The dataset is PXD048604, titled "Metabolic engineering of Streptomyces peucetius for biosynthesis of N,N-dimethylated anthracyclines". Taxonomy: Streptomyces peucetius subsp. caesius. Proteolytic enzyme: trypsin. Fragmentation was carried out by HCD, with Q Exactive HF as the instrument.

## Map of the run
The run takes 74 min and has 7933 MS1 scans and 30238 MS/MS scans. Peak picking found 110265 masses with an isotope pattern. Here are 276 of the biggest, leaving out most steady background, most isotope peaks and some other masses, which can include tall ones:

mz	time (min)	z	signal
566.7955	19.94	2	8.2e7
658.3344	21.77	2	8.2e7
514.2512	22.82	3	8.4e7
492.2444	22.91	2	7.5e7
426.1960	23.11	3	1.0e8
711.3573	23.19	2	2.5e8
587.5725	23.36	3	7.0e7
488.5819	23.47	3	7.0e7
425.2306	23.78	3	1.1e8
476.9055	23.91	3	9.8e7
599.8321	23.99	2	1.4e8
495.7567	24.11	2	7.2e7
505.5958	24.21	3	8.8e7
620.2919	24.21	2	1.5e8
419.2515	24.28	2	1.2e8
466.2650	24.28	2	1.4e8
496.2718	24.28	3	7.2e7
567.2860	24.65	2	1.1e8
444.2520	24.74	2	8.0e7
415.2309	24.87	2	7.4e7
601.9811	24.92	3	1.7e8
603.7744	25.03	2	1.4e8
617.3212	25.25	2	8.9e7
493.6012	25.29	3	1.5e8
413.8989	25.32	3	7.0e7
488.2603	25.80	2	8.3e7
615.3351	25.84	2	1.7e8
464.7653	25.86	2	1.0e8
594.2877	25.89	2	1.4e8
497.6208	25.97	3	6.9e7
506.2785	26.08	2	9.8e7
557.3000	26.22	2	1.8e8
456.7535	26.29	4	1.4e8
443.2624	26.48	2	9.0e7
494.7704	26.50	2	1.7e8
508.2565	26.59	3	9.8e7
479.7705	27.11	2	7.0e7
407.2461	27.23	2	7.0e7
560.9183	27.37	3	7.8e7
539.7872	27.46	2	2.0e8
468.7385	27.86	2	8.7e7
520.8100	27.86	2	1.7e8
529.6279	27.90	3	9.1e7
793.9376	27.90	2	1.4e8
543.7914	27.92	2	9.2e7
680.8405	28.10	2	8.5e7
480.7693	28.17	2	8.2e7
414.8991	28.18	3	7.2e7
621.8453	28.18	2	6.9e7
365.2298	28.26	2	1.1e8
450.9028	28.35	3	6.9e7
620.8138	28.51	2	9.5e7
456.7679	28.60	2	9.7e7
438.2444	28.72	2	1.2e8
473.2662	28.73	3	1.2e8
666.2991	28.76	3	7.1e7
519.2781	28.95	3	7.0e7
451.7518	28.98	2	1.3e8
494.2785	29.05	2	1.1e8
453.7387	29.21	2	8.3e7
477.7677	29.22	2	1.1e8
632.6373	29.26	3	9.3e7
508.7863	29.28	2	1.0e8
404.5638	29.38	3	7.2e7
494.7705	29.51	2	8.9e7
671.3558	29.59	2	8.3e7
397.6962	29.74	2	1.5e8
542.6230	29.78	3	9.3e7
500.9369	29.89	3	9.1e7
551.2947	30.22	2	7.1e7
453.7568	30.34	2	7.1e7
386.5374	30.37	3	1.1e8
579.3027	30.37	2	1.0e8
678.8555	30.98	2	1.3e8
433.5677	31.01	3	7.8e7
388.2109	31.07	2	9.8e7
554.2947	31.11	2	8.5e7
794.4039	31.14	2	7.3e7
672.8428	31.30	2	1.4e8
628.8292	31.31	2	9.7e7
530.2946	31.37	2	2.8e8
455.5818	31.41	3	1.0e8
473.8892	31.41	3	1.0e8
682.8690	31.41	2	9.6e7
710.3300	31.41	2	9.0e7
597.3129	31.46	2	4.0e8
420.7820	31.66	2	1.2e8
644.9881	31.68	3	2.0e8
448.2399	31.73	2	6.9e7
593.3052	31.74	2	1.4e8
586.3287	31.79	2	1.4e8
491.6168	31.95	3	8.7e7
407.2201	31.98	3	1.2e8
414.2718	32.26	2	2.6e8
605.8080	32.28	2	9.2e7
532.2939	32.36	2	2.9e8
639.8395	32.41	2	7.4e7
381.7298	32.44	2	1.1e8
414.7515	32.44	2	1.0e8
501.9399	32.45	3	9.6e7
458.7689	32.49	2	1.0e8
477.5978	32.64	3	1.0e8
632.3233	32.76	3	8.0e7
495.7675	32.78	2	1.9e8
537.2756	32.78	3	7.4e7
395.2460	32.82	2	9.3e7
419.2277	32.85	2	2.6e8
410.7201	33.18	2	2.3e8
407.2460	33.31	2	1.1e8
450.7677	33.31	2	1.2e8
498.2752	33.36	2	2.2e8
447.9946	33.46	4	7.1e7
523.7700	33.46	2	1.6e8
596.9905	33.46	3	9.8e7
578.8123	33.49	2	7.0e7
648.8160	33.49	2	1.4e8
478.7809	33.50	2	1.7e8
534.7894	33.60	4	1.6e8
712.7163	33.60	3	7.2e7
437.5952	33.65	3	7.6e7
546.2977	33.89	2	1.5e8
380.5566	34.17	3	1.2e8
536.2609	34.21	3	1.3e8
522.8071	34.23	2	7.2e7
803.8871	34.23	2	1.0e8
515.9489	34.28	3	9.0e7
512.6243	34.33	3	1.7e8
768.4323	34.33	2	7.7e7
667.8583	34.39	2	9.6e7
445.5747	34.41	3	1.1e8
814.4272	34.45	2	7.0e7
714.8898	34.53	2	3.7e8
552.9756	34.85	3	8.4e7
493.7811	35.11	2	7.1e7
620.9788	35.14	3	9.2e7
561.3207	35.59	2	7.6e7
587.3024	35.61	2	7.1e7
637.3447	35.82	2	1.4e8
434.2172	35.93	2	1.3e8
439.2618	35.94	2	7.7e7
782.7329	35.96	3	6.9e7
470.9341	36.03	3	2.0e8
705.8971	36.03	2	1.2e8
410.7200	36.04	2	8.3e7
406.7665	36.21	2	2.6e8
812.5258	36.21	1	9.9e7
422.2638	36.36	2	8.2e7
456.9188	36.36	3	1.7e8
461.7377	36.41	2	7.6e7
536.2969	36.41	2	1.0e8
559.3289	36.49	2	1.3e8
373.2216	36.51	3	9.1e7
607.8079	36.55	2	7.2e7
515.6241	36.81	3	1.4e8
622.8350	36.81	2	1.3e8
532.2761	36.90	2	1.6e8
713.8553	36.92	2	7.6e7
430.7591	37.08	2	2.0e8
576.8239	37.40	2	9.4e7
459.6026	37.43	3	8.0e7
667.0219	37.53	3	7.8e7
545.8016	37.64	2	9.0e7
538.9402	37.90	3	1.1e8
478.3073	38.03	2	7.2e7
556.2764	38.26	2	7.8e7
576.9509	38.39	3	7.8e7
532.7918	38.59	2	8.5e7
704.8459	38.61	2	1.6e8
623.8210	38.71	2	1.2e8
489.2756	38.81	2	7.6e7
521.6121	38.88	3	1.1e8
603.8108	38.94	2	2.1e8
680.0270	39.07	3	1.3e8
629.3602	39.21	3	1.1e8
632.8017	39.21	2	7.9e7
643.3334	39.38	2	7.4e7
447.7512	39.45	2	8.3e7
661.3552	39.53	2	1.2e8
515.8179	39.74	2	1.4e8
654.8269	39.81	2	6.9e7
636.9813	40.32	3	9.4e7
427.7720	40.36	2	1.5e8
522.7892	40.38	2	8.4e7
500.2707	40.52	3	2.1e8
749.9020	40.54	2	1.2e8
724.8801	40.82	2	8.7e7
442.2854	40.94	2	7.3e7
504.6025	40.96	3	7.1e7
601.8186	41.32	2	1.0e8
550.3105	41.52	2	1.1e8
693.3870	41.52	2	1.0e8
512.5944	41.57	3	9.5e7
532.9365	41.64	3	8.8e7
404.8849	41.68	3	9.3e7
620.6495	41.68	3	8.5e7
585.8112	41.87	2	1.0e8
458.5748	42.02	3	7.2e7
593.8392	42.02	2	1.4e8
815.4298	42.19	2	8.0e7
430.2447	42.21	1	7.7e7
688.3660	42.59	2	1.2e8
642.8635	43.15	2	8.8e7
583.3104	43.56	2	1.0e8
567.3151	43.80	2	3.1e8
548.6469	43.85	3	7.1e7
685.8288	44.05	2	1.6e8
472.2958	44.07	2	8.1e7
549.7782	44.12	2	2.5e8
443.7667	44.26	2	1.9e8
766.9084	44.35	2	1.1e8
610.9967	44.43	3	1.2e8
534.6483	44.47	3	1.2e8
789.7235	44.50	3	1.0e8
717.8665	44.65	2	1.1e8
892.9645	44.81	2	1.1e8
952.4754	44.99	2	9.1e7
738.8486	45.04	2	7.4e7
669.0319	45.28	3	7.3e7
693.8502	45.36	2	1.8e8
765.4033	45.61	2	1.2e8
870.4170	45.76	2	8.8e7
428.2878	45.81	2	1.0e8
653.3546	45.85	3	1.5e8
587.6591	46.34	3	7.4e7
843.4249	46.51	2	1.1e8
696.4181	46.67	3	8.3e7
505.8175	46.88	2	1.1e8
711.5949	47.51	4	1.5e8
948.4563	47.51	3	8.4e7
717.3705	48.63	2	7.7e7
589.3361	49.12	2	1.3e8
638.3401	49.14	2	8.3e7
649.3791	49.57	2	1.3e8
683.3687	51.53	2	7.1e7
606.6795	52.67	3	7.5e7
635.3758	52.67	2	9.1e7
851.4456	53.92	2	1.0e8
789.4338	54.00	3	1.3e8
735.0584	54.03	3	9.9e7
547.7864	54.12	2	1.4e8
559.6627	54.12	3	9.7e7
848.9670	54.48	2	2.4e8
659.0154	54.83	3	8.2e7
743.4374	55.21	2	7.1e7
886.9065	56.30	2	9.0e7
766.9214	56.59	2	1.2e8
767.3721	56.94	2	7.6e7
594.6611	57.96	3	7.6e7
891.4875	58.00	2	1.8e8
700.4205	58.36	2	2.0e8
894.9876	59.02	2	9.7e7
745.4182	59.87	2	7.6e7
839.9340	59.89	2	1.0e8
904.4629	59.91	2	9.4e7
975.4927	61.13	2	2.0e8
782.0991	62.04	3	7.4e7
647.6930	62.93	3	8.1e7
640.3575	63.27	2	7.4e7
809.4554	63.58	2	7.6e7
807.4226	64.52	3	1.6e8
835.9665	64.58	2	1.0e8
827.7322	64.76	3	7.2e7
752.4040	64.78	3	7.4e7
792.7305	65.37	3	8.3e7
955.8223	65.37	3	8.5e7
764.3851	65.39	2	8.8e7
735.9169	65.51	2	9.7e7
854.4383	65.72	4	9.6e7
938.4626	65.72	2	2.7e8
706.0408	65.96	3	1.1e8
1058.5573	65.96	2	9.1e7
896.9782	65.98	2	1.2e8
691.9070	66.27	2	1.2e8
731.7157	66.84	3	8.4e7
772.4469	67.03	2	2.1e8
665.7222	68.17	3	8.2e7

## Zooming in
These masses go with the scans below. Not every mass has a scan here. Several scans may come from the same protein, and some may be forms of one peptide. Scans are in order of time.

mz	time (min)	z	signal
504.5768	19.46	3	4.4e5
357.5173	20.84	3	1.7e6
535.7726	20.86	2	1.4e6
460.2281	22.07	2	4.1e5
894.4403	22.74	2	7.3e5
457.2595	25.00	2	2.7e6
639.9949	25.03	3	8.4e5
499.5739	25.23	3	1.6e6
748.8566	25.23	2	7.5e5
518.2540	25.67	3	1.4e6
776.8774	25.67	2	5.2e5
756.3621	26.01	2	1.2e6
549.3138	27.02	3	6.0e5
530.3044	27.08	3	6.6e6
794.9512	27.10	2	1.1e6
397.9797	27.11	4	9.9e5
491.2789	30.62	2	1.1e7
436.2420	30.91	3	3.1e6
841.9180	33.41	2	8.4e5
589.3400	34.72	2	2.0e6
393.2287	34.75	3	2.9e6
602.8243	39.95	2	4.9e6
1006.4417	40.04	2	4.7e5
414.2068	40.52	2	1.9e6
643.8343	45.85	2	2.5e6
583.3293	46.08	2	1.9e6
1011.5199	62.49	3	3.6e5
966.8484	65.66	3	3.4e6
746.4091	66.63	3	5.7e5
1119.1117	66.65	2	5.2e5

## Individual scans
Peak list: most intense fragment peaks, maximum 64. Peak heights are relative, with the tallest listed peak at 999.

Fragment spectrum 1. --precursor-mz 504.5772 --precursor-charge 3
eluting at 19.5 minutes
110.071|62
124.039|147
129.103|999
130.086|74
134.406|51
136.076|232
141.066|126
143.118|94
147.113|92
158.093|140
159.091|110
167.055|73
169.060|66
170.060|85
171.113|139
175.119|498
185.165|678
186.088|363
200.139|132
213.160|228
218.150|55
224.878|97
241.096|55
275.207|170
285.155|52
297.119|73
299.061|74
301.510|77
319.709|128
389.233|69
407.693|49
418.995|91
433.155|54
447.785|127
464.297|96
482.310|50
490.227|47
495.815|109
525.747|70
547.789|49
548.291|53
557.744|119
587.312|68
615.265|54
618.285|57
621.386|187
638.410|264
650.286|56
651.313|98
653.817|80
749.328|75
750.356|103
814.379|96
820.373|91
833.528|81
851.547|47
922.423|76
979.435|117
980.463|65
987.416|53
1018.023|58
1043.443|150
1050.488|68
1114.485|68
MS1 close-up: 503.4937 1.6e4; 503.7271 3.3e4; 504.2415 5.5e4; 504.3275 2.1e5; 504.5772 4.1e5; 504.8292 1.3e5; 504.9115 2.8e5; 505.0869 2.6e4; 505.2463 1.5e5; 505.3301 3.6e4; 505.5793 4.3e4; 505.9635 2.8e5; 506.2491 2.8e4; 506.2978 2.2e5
Marked peaks:
129.103 y1-H2O
185.165 a2
186.088 AGG internal
136.076 immonium Y
213.160 b2
275.207 y2
1043.443 y10
557.744 y11^2
651.313 y6
814.379 y7
147.113 y1
922.423 y9-CH4SO
130.086 y1-NH3
525.747 y11-CH4SO^2
1114.485 y11
1050.488 y11-CH4SO
587.312 y6-CH4SO
618.285 y13-CH4SO^2
650.286 y13^2
285.155 VAN internal
407.693 y7^2
Call: IVANAGGDYM(+15.99)GGDKK, probability 0.99

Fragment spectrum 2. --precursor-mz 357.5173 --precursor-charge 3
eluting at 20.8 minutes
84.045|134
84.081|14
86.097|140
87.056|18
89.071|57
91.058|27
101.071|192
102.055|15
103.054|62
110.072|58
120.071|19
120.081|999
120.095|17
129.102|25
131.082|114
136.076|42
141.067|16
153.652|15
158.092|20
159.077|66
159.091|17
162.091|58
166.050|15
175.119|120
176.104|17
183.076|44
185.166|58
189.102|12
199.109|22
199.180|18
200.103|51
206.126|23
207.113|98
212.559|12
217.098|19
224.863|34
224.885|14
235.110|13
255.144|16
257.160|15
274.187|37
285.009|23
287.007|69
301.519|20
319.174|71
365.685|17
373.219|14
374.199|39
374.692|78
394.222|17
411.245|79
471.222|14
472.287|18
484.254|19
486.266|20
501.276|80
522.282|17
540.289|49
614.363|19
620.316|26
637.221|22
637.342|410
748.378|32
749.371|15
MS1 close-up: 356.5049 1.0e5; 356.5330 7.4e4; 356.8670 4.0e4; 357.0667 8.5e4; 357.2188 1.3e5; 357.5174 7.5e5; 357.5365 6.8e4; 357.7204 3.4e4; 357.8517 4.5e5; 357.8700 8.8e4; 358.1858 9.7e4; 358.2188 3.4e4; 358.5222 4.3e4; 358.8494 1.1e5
Marked peaks:
120.081 immonium F
637.342 y5
101.071 immonium Q
84.045 immonium E-H2O
175.119 y1
131.082 SA-CO internal
207.113 a2
411.245 y3
374.692 y6-NH3^2
319.174 y5^2
159.077 SA internal
110.072 immonium H
200.103 AQ internal
540.289 y4
374.199 y6-H2O^2
274.187 y2
748.378 y6-NH3
620.316 y5-NH3
206.126 y3^2
158.092 y1-NH3
217.098 b2-H2O
522.282 y4-H2O
394.222 y3-NH3
141.067 SA-H2O internal
102.055 immonium E
257.160 y2-NH3
235.110 b2
Call: FSAQPEHVR, probability 0.99
Source protein: ATP-binding protein (OGH68_20165, A0ABY6I979)

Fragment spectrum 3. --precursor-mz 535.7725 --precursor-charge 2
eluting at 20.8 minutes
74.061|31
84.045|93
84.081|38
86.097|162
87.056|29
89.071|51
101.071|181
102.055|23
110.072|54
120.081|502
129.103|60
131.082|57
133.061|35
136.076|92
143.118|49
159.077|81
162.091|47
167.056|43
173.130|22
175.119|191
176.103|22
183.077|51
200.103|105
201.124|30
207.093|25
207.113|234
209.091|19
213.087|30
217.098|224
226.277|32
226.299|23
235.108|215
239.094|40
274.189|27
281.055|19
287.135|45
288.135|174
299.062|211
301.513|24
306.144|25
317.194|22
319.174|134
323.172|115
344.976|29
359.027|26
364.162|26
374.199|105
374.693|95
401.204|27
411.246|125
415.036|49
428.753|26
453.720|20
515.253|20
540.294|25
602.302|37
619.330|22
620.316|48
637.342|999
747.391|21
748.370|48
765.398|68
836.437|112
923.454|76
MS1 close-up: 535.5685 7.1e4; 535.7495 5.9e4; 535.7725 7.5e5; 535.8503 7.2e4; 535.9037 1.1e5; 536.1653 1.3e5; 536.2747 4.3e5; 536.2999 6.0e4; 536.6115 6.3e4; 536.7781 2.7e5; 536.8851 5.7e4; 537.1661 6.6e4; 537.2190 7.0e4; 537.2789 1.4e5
The same neutral mass as scan 2, at another charge and at about the same time. Recurring here: that scan's b2, y1, y2, y3, y4, y5 and y5^2.
Marked peaks:
637.342 y5
120.081 immonium F
207.113 a2
217.098 b2-H2O
235.108 b2
175.119 y1
101.071 immonium Q
288.135 b3-H2O
319.174 y5^2
411.246 y3
836.437 y7
200.103 AQ internal
374.199 y6-H2O^2
374.693 y6-NH3^2
84.045 immonium E-H2O
159.077 SA internal
923.454 y8
765.398 y6
131.082 SA-CO internal
110.072 immonium H
748.370 y6-NH3
620.316 y5-NH3
287.135 SAQ internal
274.189 y2
364.162 PEH internal
540.294 y4
306.144 b3
102.055 immonium E
619.330 y5-H2O
747.391 y6-H2O
453.720 y8-NH3^2
Call: FSAQPEHVR, probability 0.99
Source protein: ATP-binding protein (OGH68_20165, A0ABY6I979)

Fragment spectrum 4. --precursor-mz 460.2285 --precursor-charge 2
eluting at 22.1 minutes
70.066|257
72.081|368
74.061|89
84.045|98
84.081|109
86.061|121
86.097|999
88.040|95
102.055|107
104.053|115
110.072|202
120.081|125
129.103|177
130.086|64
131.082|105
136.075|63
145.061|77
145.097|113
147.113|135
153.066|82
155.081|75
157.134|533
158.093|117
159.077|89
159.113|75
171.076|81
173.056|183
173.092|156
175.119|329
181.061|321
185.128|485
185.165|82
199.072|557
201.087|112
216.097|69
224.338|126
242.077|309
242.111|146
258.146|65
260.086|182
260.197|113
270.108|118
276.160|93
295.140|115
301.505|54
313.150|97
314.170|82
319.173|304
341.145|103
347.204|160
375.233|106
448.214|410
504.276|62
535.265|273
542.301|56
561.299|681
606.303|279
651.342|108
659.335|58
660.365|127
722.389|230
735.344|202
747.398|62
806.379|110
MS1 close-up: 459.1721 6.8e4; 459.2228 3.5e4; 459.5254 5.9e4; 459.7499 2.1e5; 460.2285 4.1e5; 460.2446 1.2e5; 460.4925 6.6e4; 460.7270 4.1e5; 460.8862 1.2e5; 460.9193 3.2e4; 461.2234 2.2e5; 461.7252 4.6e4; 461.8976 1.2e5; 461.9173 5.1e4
Marked peaks:
86.097 immonium L/I
561.299 y5
448.214 y4
72.081 immonium V
175.119 y1
242.077 b3-H2O
319.173 y3
173.056 b2
260.086 b3
660.365 y6
158.093 y1-NH3
102.055 immonium E
341.145 b4-H2O
84.045 immonium E-H2O
88.040 a1
145.061 a2
216.097 y4-NH3^2
747.398 y7
Call: DGSVLEGSR, probability 0.95
Source protein: Type VII secretion integral membrane protein EccD (eccD, A0ABY6IFT0)

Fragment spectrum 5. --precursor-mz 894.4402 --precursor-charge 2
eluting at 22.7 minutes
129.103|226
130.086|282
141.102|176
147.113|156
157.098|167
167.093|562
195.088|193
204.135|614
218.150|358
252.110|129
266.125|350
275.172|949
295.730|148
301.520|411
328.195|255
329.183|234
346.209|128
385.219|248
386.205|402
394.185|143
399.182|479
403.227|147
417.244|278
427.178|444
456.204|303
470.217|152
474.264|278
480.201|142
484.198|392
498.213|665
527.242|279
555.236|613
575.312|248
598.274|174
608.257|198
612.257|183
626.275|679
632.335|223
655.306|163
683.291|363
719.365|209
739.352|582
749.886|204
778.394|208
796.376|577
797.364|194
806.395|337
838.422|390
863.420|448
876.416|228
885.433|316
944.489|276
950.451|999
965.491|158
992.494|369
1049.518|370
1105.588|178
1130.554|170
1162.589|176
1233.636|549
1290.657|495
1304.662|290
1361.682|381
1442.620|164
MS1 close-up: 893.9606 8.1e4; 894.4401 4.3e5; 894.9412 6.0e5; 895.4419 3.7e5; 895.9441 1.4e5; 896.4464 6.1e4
Marked peaks: no ion series assigned
Call: no peptide assigned

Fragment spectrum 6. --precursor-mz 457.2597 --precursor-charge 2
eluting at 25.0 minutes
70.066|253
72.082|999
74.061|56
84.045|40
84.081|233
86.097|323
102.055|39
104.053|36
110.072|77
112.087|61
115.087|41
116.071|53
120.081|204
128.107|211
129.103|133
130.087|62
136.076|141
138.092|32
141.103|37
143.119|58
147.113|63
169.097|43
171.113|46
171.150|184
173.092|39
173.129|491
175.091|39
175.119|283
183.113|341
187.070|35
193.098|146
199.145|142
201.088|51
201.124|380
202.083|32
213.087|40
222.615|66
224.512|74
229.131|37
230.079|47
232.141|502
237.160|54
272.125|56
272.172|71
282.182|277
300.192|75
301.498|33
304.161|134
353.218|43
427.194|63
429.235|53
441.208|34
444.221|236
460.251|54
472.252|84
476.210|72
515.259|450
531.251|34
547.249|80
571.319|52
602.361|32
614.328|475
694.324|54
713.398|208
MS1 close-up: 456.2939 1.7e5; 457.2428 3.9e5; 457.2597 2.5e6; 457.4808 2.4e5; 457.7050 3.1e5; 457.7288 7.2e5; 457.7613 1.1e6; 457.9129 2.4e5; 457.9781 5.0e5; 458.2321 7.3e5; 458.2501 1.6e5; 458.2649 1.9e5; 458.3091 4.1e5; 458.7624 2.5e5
Marked peaks:
72.082 immonium V
232.141 y2
173.129 a2
614.328 y6
515.259 y5
201.124 b2
183.113 b2-H2O
175.119 y1
282.182 b3-H2O
70.066 immonium P
444.221 y4
713.398 y7
171.150 VV-CO internal
199.145 VV internal
300.192 b3
222.615 y4^2
427.194 y4-NH3
112.087 immonium R-NH3
143.119 VA-CO internal
74.061 immonium T
171.113 VA internal
169.097 AP internal
213.087 PD internal
141.103 AP-CO internal
Call: VTVVAPDGR, probability 0.99
Source protein: Type VII secretion integral membrane protein EccD (eccD, A0ABY6IFT0)

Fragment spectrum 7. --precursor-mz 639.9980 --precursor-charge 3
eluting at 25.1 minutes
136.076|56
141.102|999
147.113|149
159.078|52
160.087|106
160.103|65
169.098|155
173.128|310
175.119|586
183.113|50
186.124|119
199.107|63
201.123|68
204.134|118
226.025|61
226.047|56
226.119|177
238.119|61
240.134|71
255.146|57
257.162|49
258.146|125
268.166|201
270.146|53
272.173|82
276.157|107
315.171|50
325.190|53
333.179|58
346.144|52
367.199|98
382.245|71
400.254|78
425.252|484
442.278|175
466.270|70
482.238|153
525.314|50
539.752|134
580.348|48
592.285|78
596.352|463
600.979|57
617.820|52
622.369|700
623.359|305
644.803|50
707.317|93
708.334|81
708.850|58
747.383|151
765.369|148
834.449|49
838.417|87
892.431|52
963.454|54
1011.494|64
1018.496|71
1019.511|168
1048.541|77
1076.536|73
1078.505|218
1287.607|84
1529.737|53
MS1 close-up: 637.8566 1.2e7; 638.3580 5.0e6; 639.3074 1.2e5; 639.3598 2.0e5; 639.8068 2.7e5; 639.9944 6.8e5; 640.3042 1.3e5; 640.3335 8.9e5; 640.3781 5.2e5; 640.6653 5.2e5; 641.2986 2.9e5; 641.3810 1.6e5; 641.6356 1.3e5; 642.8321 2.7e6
Marked peaks: no ion series assigned
Call: no peptide assigned

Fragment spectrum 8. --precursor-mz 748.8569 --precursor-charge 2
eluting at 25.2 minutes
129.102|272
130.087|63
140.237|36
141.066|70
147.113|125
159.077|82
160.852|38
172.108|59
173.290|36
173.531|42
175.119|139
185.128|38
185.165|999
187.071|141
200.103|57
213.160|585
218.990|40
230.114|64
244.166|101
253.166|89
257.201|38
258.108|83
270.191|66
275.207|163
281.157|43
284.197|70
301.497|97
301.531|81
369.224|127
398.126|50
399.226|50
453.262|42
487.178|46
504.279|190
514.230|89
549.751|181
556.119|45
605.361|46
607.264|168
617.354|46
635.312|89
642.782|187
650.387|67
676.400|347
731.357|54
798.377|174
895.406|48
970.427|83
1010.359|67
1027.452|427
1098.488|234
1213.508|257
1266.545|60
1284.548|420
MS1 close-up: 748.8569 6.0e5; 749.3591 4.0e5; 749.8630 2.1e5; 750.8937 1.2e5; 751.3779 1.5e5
Against scan 1, the neutral mass is about 15.01 Da lighter. Shared peaks include scan 1's b2, y1 and y2. Shifted by that mass, divided by the ion's charge: scan 1's y13^2 to 642.782.
Marked peaks:
185.165 a2
213.160 b2
1027.452 y10
1284.548 y13
129.102 y1-H2O
1213.508 y12
1098.488 y11
504.279 y5
642.782 y13^2
549.751 y11^2
798.377 y7
607.264 y12^2
275.207 y2
187.071 AN(+0.98) internal
147.113 y1
514.230 y10^2
635.312 y6
258.108 AN(+0.98)A internal
970.427 y9
159.077 AN(+0.98)-CO internal
284.197 b3
130.087 y1-NH3
1266.545 y13-H2O
399.226 b4
895.406 y8-H2O
Call: IVAN(+0.98)AGGDYMGGDKK, probability 0.99

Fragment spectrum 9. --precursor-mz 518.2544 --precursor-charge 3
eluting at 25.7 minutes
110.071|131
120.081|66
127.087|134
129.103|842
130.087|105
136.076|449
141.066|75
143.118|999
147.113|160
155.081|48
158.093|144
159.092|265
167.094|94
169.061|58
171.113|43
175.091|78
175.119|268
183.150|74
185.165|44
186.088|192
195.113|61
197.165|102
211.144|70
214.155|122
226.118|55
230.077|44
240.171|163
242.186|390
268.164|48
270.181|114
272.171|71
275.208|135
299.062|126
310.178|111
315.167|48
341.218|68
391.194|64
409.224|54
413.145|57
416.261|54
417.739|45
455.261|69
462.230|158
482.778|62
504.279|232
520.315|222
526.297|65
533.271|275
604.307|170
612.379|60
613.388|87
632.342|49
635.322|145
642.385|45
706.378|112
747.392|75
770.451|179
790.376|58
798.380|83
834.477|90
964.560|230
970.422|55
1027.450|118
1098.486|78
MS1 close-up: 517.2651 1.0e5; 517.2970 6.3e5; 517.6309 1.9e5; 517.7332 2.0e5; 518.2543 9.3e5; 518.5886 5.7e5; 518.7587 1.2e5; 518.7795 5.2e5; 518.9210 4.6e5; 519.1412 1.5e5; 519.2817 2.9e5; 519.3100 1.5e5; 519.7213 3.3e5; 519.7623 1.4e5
Relative to scan 8, the neutral mass is about 56.04 Da heavier. Recurring here: scan 8's y1, y2, y5, y6, y7, y9, y10 and y11. Shifted by that mass: scan 8's b4 to 455.261.
Marked peaks:
143.118 a1
129.103 y1-H2O
136.076 immonium Y
242.186 a2
504.279 y5
186.088 AGG internal
147.113 y1
635.322 y6
275.208 y2
1027.450 y10
270.181 b2
130.087 y1-NH3
798.380 y7
1098.486 y11
455.261 b4
341.218 b3
526.297 b5
970.422 y9
230.077 GGD internal
171.113 b1
Call: (+57.02)-IVANAGGDYMGGDKK, probability 0.90

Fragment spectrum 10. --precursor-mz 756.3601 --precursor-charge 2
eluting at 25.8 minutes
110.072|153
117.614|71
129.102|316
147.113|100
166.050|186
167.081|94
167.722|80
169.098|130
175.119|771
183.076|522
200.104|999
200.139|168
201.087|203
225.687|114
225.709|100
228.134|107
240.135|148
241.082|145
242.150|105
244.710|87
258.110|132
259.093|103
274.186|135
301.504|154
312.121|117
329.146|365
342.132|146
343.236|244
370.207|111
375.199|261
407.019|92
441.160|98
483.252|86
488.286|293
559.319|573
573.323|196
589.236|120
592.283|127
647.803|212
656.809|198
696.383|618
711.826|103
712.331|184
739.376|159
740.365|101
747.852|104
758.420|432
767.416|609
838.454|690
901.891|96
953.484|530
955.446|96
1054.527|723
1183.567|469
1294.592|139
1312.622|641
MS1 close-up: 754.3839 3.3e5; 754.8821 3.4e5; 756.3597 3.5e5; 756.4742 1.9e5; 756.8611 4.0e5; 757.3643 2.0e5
Marked peaks:
200.104 b2
175.119 y1
1054.527 y10
838.454 y8
1312.622 y12
696.383 y6
767.416 y7
559.319 y5
953.484 y9
183.076 b2-NH3
1183.567 y11
329.146 b3
488.286 y4
375.199 y3
647.803 y12-H2O^2
201.087 AE internal
656.809 y12^2
712.331 y13-NH3^2
110.072 immonium H
241.082 EE-H2O internal
1294.592 y12-H2O
258.110 QE internal
592.283 y11^2
312.121 b3-NH3
747.852 prec-NH3^2
259.093 EE internal
711.826 y13-H2O^2
441.160 b4-NH3
Call: AQEETDAAHALAER, probability 0.99

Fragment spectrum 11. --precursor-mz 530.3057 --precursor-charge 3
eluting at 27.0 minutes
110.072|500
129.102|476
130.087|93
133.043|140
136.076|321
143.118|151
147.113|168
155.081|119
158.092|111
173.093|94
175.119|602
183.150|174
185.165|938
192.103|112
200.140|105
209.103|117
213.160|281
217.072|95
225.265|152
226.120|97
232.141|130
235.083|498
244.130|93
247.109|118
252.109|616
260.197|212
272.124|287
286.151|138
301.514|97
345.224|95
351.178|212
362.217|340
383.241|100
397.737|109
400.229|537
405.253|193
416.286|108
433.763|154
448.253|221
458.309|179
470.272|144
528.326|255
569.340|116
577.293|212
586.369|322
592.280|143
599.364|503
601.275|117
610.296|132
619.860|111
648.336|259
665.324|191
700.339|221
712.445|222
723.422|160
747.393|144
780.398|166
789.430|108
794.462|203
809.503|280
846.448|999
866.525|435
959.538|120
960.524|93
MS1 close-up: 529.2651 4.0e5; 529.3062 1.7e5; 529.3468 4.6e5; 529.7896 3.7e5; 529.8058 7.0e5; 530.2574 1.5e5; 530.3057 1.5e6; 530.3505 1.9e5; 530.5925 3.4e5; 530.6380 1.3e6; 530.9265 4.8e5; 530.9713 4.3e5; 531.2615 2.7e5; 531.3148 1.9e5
Marked peaks:
252.109 b2
175.119 y1
400.229 y3
599.364 y5
110.072 immonium H
235.083 b2-NH3
866.525 y8
809.503 y7
528.326 y4
712.445 y6
351.178 b3
405.253 y7^2
780.398 b8
433.763 y8^2
592.280 b6-H2O
286.151 y2-NH3
610.296 b6
192.103 y3-NH3^2
158.092 y1-NH3
619.860 y12^2
Call: NHVSATLGPIAKPQR, probability 0.99

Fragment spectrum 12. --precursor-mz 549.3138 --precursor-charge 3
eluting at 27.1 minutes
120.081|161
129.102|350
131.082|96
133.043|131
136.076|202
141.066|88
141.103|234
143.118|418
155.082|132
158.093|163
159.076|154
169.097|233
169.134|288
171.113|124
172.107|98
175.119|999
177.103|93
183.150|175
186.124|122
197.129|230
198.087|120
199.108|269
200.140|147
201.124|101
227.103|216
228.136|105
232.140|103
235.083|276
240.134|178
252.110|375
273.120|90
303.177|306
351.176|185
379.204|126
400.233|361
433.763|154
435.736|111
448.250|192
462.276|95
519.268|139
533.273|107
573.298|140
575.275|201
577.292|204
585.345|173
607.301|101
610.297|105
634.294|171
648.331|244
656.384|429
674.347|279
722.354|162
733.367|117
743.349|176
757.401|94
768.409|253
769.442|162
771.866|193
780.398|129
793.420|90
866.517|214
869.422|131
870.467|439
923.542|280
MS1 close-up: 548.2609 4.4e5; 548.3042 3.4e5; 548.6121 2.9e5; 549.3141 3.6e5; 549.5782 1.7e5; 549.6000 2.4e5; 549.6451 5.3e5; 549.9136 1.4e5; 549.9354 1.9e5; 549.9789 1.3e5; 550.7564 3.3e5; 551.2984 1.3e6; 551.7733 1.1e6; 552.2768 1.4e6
Against scan 11, the neutral mass is about 57.02 Da heavier. The peaks in common include scan 11's b2, b3, b6, b8, y1 and y3. Moved by the same mass, divided by the ion's charge: that scan's y4 to 585.345, y5 to 656.384, y7 to 866.517, y7^2 to 433.763, y8 to 923.542.
Marked peaks:
175.119 y1
656.384 y5
252.110 b2
400.233 y3
303.177 y2
923.542 y8
235.083 b2-NH3
866.517 y7
351.176 b3
585.345 y4
158.093 y1-NH3
433.763 y7^2
780.398 b8
610.297 b6
462.276 y8^2
Call: NHVSATLGPIAK(+57.02)PQR, probability 0.90

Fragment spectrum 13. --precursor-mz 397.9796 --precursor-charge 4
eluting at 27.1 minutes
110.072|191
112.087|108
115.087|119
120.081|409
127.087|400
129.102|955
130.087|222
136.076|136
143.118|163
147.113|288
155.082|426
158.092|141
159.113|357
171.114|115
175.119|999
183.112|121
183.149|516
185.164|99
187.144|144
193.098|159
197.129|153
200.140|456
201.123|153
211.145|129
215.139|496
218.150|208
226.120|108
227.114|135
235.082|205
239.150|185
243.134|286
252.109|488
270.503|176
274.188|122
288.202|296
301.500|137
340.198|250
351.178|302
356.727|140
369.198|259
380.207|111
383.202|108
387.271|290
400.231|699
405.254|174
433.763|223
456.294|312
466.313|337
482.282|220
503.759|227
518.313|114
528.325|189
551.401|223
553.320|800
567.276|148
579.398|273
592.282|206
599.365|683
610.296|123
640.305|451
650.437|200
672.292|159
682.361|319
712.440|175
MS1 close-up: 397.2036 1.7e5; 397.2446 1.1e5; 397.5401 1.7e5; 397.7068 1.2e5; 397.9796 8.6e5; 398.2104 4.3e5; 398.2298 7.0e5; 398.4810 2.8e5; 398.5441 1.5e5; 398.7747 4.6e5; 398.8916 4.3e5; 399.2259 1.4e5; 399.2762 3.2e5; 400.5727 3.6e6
Same neutral mass as scan 11, in a different charge state and at about the same time. Shared peaks include scan 11's b6, y1, y3, y4, y5, y6, y7^2 and y8^2.
Marked peaks:
175.119 y1
400.231 y3
599.365 y5
252.109 b2
351.178 b3
433.763 y8^2
592.282 b6-H2O
235.082 b2-NH3
110.072 immonium H
528.325 y4
270.503 y7^3
712.440 y6
405.254 y7^2
158.092 y1-NH3
356.727 y6^2
610.296 b6
112.087 immonium R-NH3
383.202 y3-NH3
Call: NHVSATLGPIAKPQR, probability 0.99
Apparently also in the isolation window: LEAIGHR, charge 2, m/z 398.23; its peaks: b2 243.134, y3 369.198, y4 482.282, y5 553.320, y6 682.361

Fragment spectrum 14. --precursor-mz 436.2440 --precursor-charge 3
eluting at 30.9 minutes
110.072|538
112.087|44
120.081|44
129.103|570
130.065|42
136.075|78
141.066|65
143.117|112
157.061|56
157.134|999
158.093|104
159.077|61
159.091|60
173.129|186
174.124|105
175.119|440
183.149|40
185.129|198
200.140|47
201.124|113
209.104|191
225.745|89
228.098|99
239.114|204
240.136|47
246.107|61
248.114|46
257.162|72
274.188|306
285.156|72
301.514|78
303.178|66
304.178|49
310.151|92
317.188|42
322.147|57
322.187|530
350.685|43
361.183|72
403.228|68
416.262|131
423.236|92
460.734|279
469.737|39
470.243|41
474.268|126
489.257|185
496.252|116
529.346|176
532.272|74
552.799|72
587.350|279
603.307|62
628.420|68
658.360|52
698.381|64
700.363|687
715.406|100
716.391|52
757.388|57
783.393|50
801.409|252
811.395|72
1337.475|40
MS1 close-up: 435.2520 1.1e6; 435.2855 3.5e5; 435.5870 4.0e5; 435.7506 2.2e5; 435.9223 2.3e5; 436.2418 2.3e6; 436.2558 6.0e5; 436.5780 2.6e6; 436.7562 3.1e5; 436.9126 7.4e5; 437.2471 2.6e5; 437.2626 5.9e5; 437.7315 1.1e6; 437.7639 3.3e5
Marked peaks:
157.134 a2
700.363 y6
110.072 immonium H
322.187 LAH internal
175.119 y1
274.188 y2
460.734 y8-H2O^2
801.409 y7
239.114 HT internal
185.129 b2
209.104 AH internal
496.252 y9-H2O^2
158.093 y1-NH3
310.151 AHT internal
423.236 LAHT internal
532.272 y4
257.162 y2-NH3
552.799 y10-H2O^2
403.228 y3
603.307 y5
783.393 y7-H2O
304.178 b6^2
112.087 immonium R-NH3
350.685 y6^2
470.243 y8^2 13C
469.737 y8^2
Call: ALLAHTPAEEVR, probability 0.99

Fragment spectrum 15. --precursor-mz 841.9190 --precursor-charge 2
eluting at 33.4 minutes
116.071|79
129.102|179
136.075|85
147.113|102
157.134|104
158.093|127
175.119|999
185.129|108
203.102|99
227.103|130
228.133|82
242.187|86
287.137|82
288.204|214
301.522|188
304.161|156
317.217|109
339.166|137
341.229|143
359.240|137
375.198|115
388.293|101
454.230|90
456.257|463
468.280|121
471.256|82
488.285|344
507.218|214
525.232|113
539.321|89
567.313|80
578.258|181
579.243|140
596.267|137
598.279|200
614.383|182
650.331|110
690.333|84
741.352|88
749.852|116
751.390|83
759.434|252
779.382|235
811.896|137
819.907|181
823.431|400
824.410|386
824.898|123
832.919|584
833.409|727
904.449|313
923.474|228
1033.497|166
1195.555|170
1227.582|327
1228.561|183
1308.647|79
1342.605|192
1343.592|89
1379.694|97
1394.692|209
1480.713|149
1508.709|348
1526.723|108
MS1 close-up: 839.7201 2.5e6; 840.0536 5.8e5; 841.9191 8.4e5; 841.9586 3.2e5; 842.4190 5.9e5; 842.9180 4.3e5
Marked peaks: no ion series assigned
Call: no peptide assigned

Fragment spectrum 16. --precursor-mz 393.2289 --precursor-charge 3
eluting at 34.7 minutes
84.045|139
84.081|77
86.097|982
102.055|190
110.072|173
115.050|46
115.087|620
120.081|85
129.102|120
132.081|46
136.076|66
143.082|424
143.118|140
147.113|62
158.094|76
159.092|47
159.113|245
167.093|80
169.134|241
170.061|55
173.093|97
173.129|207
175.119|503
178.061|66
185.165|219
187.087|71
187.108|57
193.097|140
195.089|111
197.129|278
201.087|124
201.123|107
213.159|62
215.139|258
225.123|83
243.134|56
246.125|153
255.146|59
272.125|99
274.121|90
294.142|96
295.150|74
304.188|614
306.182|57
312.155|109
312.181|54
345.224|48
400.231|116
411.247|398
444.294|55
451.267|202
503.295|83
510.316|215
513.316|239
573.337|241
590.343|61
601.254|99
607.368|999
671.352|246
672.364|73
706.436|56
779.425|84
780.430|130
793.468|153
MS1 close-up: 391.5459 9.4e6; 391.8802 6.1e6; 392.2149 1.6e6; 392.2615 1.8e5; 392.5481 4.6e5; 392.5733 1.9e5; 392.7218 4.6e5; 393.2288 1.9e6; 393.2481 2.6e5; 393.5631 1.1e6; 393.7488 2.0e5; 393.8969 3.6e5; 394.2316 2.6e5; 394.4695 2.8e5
Marked peaks:
607.368 y5
86.097 immonium L/I
115.087 a2
304.188 y5^2
175.119 y1
143.082 b2
411.247 y3
197.129 VP internal
215.139 EL-CO internal
159.113 SV-CO internal
169.134 VP-CO internal
510.316 y4
173.129 LS-CO internal
102.055 immonium E
110.072 immonium H
793.468 y7
84.045 immonium E-H2O
201.087 AE internal
201.123 LS internal
272.125 b3
173.093 AE-CO internal
225.123 EL-H2O internal
158.094 y1-NH3
295.150 y2-NH3
590.343 y5-NH3
187.108 SV internal
706.436 y6
243.134 EL internal
312.181 y2
Call: AAELSVPVVHR, probability 0.99

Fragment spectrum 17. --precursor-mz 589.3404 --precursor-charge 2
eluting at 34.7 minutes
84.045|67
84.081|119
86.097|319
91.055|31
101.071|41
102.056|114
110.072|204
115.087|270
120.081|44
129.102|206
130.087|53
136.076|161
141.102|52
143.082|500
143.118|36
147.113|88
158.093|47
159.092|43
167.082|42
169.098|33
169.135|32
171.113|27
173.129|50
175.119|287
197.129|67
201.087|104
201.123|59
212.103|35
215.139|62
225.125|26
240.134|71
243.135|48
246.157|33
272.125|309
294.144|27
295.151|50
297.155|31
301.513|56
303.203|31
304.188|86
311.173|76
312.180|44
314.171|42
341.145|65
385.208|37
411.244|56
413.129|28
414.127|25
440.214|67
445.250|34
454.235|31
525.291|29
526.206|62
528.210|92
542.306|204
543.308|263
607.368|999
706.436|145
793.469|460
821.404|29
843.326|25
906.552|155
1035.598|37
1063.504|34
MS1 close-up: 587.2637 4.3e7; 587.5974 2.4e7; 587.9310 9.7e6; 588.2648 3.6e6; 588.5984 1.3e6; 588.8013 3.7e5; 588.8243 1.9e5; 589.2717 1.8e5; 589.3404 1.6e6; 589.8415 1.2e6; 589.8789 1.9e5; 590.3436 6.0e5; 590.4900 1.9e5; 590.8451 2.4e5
Same neutral mass as scan 16, at another charge and at about the same time. Recurring here: that scan's b3, y1, y2, y3, y5, y5^2, y6 and y7.
Marked peaks:
607.368 y5
143.082 b2
793.469 y7
86.097 immonium L/I
272.125 b3
175.119 y1
115.087 a2
110.072 immonium H
906.552 y8
706.436 y6
102.056 immonium E
201.087 AE internal
304.188 y5^2
84.045 immonium E-H2O
197.129 VP internal
215.139 EL-CO internal
201.123 LS internal
411.244 y3
173.129 LS-CO internal
295.151 y2-NH3
243.135 EL internal
158.093 y1-NH3
312.180 y2
314.171 AEL internal
385.208 b4
1035.598 y9
169.135 VP-CO internal
225.125 EL-H2O internal
Call: AAELSVPVVHR, probability 0.99

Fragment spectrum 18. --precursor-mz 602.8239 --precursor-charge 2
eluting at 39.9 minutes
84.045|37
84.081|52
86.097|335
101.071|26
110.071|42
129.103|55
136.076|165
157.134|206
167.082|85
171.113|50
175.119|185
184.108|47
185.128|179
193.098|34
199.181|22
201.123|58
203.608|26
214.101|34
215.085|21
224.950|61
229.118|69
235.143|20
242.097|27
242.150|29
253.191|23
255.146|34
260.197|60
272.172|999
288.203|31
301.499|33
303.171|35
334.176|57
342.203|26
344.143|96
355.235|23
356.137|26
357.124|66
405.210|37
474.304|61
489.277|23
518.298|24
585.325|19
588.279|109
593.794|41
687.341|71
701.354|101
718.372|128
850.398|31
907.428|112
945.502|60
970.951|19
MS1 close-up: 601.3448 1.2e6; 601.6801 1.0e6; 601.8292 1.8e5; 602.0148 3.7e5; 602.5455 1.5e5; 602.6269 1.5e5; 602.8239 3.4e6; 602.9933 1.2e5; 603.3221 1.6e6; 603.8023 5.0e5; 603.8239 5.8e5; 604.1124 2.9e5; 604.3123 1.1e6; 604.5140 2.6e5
Marked peaks:
272.172 y2
86.097 immonium L/I
157.134 a2
175.119 y1
185.128 b2
136.076 immonium Y
907.428 y9
588.279 y6
687.341 y7
334.176 LGY internal
171.113 LG internal
255.146 y2-NH3
850.398 y8
518.298 b5
355.235 b4
Call: ALLGYVGGSDPR, probability 0.99
Source protein: MerR family transcriptional regulator (OGH68_26460, A0ABY6ICB9)

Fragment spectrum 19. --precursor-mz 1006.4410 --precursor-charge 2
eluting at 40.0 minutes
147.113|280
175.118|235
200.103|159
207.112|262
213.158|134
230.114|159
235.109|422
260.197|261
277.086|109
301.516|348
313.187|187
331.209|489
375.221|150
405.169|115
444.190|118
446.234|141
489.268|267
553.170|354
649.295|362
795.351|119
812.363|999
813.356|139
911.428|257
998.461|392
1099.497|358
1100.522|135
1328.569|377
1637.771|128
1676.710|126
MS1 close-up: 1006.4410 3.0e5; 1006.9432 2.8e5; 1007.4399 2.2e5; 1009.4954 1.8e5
Marked peaks:
812.363 y6
235.109 b2
998.461 y8
1328.569 y11
649.295 y5
1099.497 y9
553.170 YC(+57.02)ND internal
147.113 y1
489.268 y4
207.112 a2
260.197 y2
911.428 y7
230.114 ATG internal
375.221 y3
1676.710 y15
Call: YATGSGFDNTSVYC(+57.02)NDLK, probability 0.99

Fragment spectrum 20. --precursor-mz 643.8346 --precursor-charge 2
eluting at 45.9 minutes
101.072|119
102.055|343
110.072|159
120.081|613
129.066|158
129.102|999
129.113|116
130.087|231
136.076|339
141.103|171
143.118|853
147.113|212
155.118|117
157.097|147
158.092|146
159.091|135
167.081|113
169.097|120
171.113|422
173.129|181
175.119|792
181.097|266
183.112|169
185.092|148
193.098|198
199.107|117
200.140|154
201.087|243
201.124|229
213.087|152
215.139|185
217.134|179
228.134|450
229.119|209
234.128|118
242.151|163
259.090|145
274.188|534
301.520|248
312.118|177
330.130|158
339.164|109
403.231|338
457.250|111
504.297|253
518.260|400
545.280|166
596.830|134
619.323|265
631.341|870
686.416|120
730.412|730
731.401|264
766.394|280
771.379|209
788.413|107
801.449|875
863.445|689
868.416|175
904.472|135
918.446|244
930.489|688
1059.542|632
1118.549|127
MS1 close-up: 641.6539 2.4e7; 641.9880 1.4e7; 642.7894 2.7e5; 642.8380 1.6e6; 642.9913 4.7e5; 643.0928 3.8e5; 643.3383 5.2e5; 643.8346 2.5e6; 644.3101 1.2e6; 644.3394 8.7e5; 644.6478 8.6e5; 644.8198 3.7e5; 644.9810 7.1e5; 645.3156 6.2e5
Marked peaks:
801.449 y7
631.341 y5
175.119 y1
730.412 y6
930.489 y8
1059.542 y9
274.188 y2
228.134 b3
518.260 y4
102.055 immonium E
403.231 y3
312.118 EEA-H2O internal
129.066 b2
330.130 EEA internal
200.140 a3
158.092 y1-NH3
101.072 a2
129.113 immonium R
339.164 b4-H2O
Call: AGVEEAVLDEVR, probability 0.99
Source protein: ATP-binding protein (OGH68_20165, A0ABY6I979)

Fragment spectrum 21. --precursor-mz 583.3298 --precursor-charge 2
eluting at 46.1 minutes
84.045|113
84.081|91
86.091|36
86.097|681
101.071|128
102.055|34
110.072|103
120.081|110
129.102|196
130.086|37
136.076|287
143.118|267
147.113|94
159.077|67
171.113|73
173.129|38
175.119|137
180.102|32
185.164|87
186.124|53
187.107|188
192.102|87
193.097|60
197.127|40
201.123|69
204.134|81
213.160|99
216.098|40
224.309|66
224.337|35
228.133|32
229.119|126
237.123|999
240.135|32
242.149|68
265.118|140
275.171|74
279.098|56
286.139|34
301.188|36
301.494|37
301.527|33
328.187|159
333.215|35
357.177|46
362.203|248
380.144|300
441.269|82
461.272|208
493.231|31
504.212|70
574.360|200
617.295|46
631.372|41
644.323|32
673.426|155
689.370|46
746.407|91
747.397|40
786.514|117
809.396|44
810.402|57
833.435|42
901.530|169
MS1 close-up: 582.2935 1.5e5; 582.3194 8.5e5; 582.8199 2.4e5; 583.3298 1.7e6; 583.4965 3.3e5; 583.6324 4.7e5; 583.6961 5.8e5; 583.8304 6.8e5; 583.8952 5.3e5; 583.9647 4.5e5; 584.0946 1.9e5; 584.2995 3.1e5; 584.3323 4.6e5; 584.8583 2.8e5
Marked peaks:
237.123 a2
86.097 immonium L/I
380.144 b3
136.076 immonium Y
362.203 y4
461.272 y5
574.360 y6
129.102 y1-H2O
187.107 y2-NH3
901.530 y9
328.187 DLV internal
673.426 y7
265.118 b2
229.119 DL internal
786.514 y8
213.160 LV internal
147.113 y1
84.081 immonium K-NH3
185.164 LV-CO internal
441.269 DLVL internal
204.134 y2
275.171 y3
201.123 DL-CO internal
159.077 SA internal
279.098 YD internal
186.124 y2-H2O
216.098 SAG internal
130.086 y1-NH3
493.231 b4
Call: TYDLVLVSAGK, probability 0.99

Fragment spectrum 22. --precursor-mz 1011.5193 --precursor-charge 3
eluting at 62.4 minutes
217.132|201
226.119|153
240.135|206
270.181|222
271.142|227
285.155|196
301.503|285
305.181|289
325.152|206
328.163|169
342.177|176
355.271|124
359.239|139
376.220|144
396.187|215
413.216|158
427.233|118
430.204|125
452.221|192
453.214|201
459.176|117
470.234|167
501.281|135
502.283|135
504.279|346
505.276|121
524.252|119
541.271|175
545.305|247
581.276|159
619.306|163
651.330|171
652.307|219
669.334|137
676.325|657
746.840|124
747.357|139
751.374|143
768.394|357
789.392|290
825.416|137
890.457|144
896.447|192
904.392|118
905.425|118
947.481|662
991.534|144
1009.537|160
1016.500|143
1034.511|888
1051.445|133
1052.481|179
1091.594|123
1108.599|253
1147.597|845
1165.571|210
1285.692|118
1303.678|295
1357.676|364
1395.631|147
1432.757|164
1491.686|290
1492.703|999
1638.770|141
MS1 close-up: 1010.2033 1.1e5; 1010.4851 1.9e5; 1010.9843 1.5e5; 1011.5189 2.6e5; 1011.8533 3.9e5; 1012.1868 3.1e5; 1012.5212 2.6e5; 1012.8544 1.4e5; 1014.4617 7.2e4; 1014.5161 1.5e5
Marked peaks:
1034.511 y11
1147.597 y12
947.481 y10
676.325 y7
768.394 b10
504.279 y5
1303.678 y14
305.181 y3
1108.599 b14
271.142 b3
270.181 GVL internal
652.307 b9-NH3
396.187 b5-NH3
325.152 b4-NH3
453.214 b6-NH3
896.447 b12
452.221 b6-H2O
342.177 b4
541.271 b7
651.330 b9-H2O
470.234 b6
619.306 y6
1009.537 b13
581.276 b8-NH3
413.216 b5
376.220 y4
890.457 y9
991.534 b13-H2O
751.374 b10-NH3
1016.500 y11-H2O
825.416 b11
669.334 b9
1091.594 b14-NH3
524.252 b7-NH3
1285.692 y14-H2O
Call: QAAAAGAGAVGAIVYNNTEGVLSGTLGDQASAK, probability 0.99
Apparently also in the isolation window: VGAGPFPTELFDEDGEALR, charge 2, m/z 1010.49; its peaks: b4 285.155, y3 359.239, y5 545.305, y13 1491.686, y14 1638.770

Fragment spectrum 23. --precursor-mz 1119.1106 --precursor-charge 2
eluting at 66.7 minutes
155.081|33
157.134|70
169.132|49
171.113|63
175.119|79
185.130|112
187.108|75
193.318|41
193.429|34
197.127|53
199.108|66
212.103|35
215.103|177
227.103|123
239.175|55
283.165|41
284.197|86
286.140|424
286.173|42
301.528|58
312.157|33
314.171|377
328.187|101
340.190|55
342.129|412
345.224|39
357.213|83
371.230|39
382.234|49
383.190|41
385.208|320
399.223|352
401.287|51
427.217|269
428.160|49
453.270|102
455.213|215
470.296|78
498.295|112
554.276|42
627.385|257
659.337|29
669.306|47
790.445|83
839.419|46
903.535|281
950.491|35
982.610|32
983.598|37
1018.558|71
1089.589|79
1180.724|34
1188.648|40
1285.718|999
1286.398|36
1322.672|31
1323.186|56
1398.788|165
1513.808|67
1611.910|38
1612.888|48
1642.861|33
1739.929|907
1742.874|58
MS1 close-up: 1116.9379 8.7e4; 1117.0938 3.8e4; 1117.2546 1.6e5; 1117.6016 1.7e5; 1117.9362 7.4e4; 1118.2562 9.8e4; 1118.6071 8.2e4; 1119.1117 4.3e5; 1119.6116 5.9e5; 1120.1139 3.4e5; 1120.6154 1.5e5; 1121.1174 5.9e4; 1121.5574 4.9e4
Marked peaks:
1285.718 y11
1739.929 y15
286.140 DVA internal
342.129 PED internal
314.171 b3
399.223 DVAL internal
385.208 b4
903.535 y7
627.385 y5
455.213 LPED internal
215.103 b2
1398.788 y12
227.103 PE internal
185.130 AL internal
498.295 b5
453.270 PEIL internal
284.197 VAL internal
790.445 y6
357.213 a4
1089.589 y9
175.119 y1
470.296 a5
187.108 a2
1018.558 y8
157.134 AL-CO internal
1513.808 y13
199.108 PE-CO internal
171.113 VA internal
340.190 LPE internal
197.127 PV internal
401.287 y3
169.132 PV-CO internal
839.419 b8
286.173 a3
383.190 PVAD internal
1188.648 y10
1642.861 y14
659.337 PVADLY internal
Call: VDVALPEDIPVADLYPEILR, probability 0.99
Source protein: Type VII secretion integral membrane protein EccD (eccD, A0ABY6IFT0)

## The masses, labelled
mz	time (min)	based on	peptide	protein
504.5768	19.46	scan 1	IVANAGGDYM(+15.99)GGDKK	-
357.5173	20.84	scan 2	FSAQPEHVR	ATP-binding protein (A0ABY6I979)
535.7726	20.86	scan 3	FSAQPEHVR	ATP-binding protein (A0ABY6I979)
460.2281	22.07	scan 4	DGSVLEGSR	eccD
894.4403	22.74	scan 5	unassigned	-
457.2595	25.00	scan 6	VTVVAPDGR	eccD
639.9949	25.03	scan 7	unassigned	-
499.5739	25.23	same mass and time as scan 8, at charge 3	IVAN(+0.98)AGGDYMGGDKK	-
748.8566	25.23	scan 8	IVAN(+0.98)AGGDYMGGDKK	-
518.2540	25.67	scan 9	(+57.02)-IVANAGGDYMGGDKK	-
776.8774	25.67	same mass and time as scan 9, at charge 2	(+57.02)-IVANAGGDYMGGDKK	-
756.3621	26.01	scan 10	AQEETDAAHALAER	-
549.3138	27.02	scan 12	NHVSATLGPIAK(+57.02)PQR	-
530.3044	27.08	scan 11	NHVSATLGPIAKPQR	-
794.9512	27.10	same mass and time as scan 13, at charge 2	NHVSATLGPIAKPQR	-
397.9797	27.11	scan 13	NHVSATLGPIAKPQR	-
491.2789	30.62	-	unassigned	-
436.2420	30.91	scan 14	ALLAHTPAEEVR	-
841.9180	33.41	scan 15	unassigned	-
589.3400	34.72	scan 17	AAELSVPVVHR	-
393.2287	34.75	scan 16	AAELSVPVVHR	-
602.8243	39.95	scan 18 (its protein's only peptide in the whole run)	ALLGYVGGSDPR	MerR family transcriptional regulator (A0ABY6ICB9) (rests on one peptide)
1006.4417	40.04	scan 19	YATGSGFDNTSVYC(+57.02)NDLK	-
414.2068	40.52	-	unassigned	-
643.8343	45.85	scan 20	AGVEEAVLDEVR	ATP-binding protein (A0ABY6I979)
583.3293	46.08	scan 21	TYDLVLVSAGK	-
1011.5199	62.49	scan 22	QAAAAGAGAVGAIVYNNTEGVLSGTLGDQASAK	-
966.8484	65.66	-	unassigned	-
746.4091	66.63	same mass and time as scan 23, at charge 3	VDVALPEDIPVADLYPEILR	eccD
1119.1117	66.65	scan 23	VDVALPEDIPVADLYPEILR	eccD

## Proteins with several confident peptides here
- Scans 2, 3 and 20: 2 peptides of ATP-binding protein (OGH68_20165, A0ABY6I979). These scans cover residues 8-16 and 29-40 of its 149 residues.
- Scans 4, 6 and 23: 3 peptides of Type VII secretion integral membrane protein EccD (eccD, A0ABY6IFT0). These scans cover residues 28-56 and 76-84 of its 499 residues.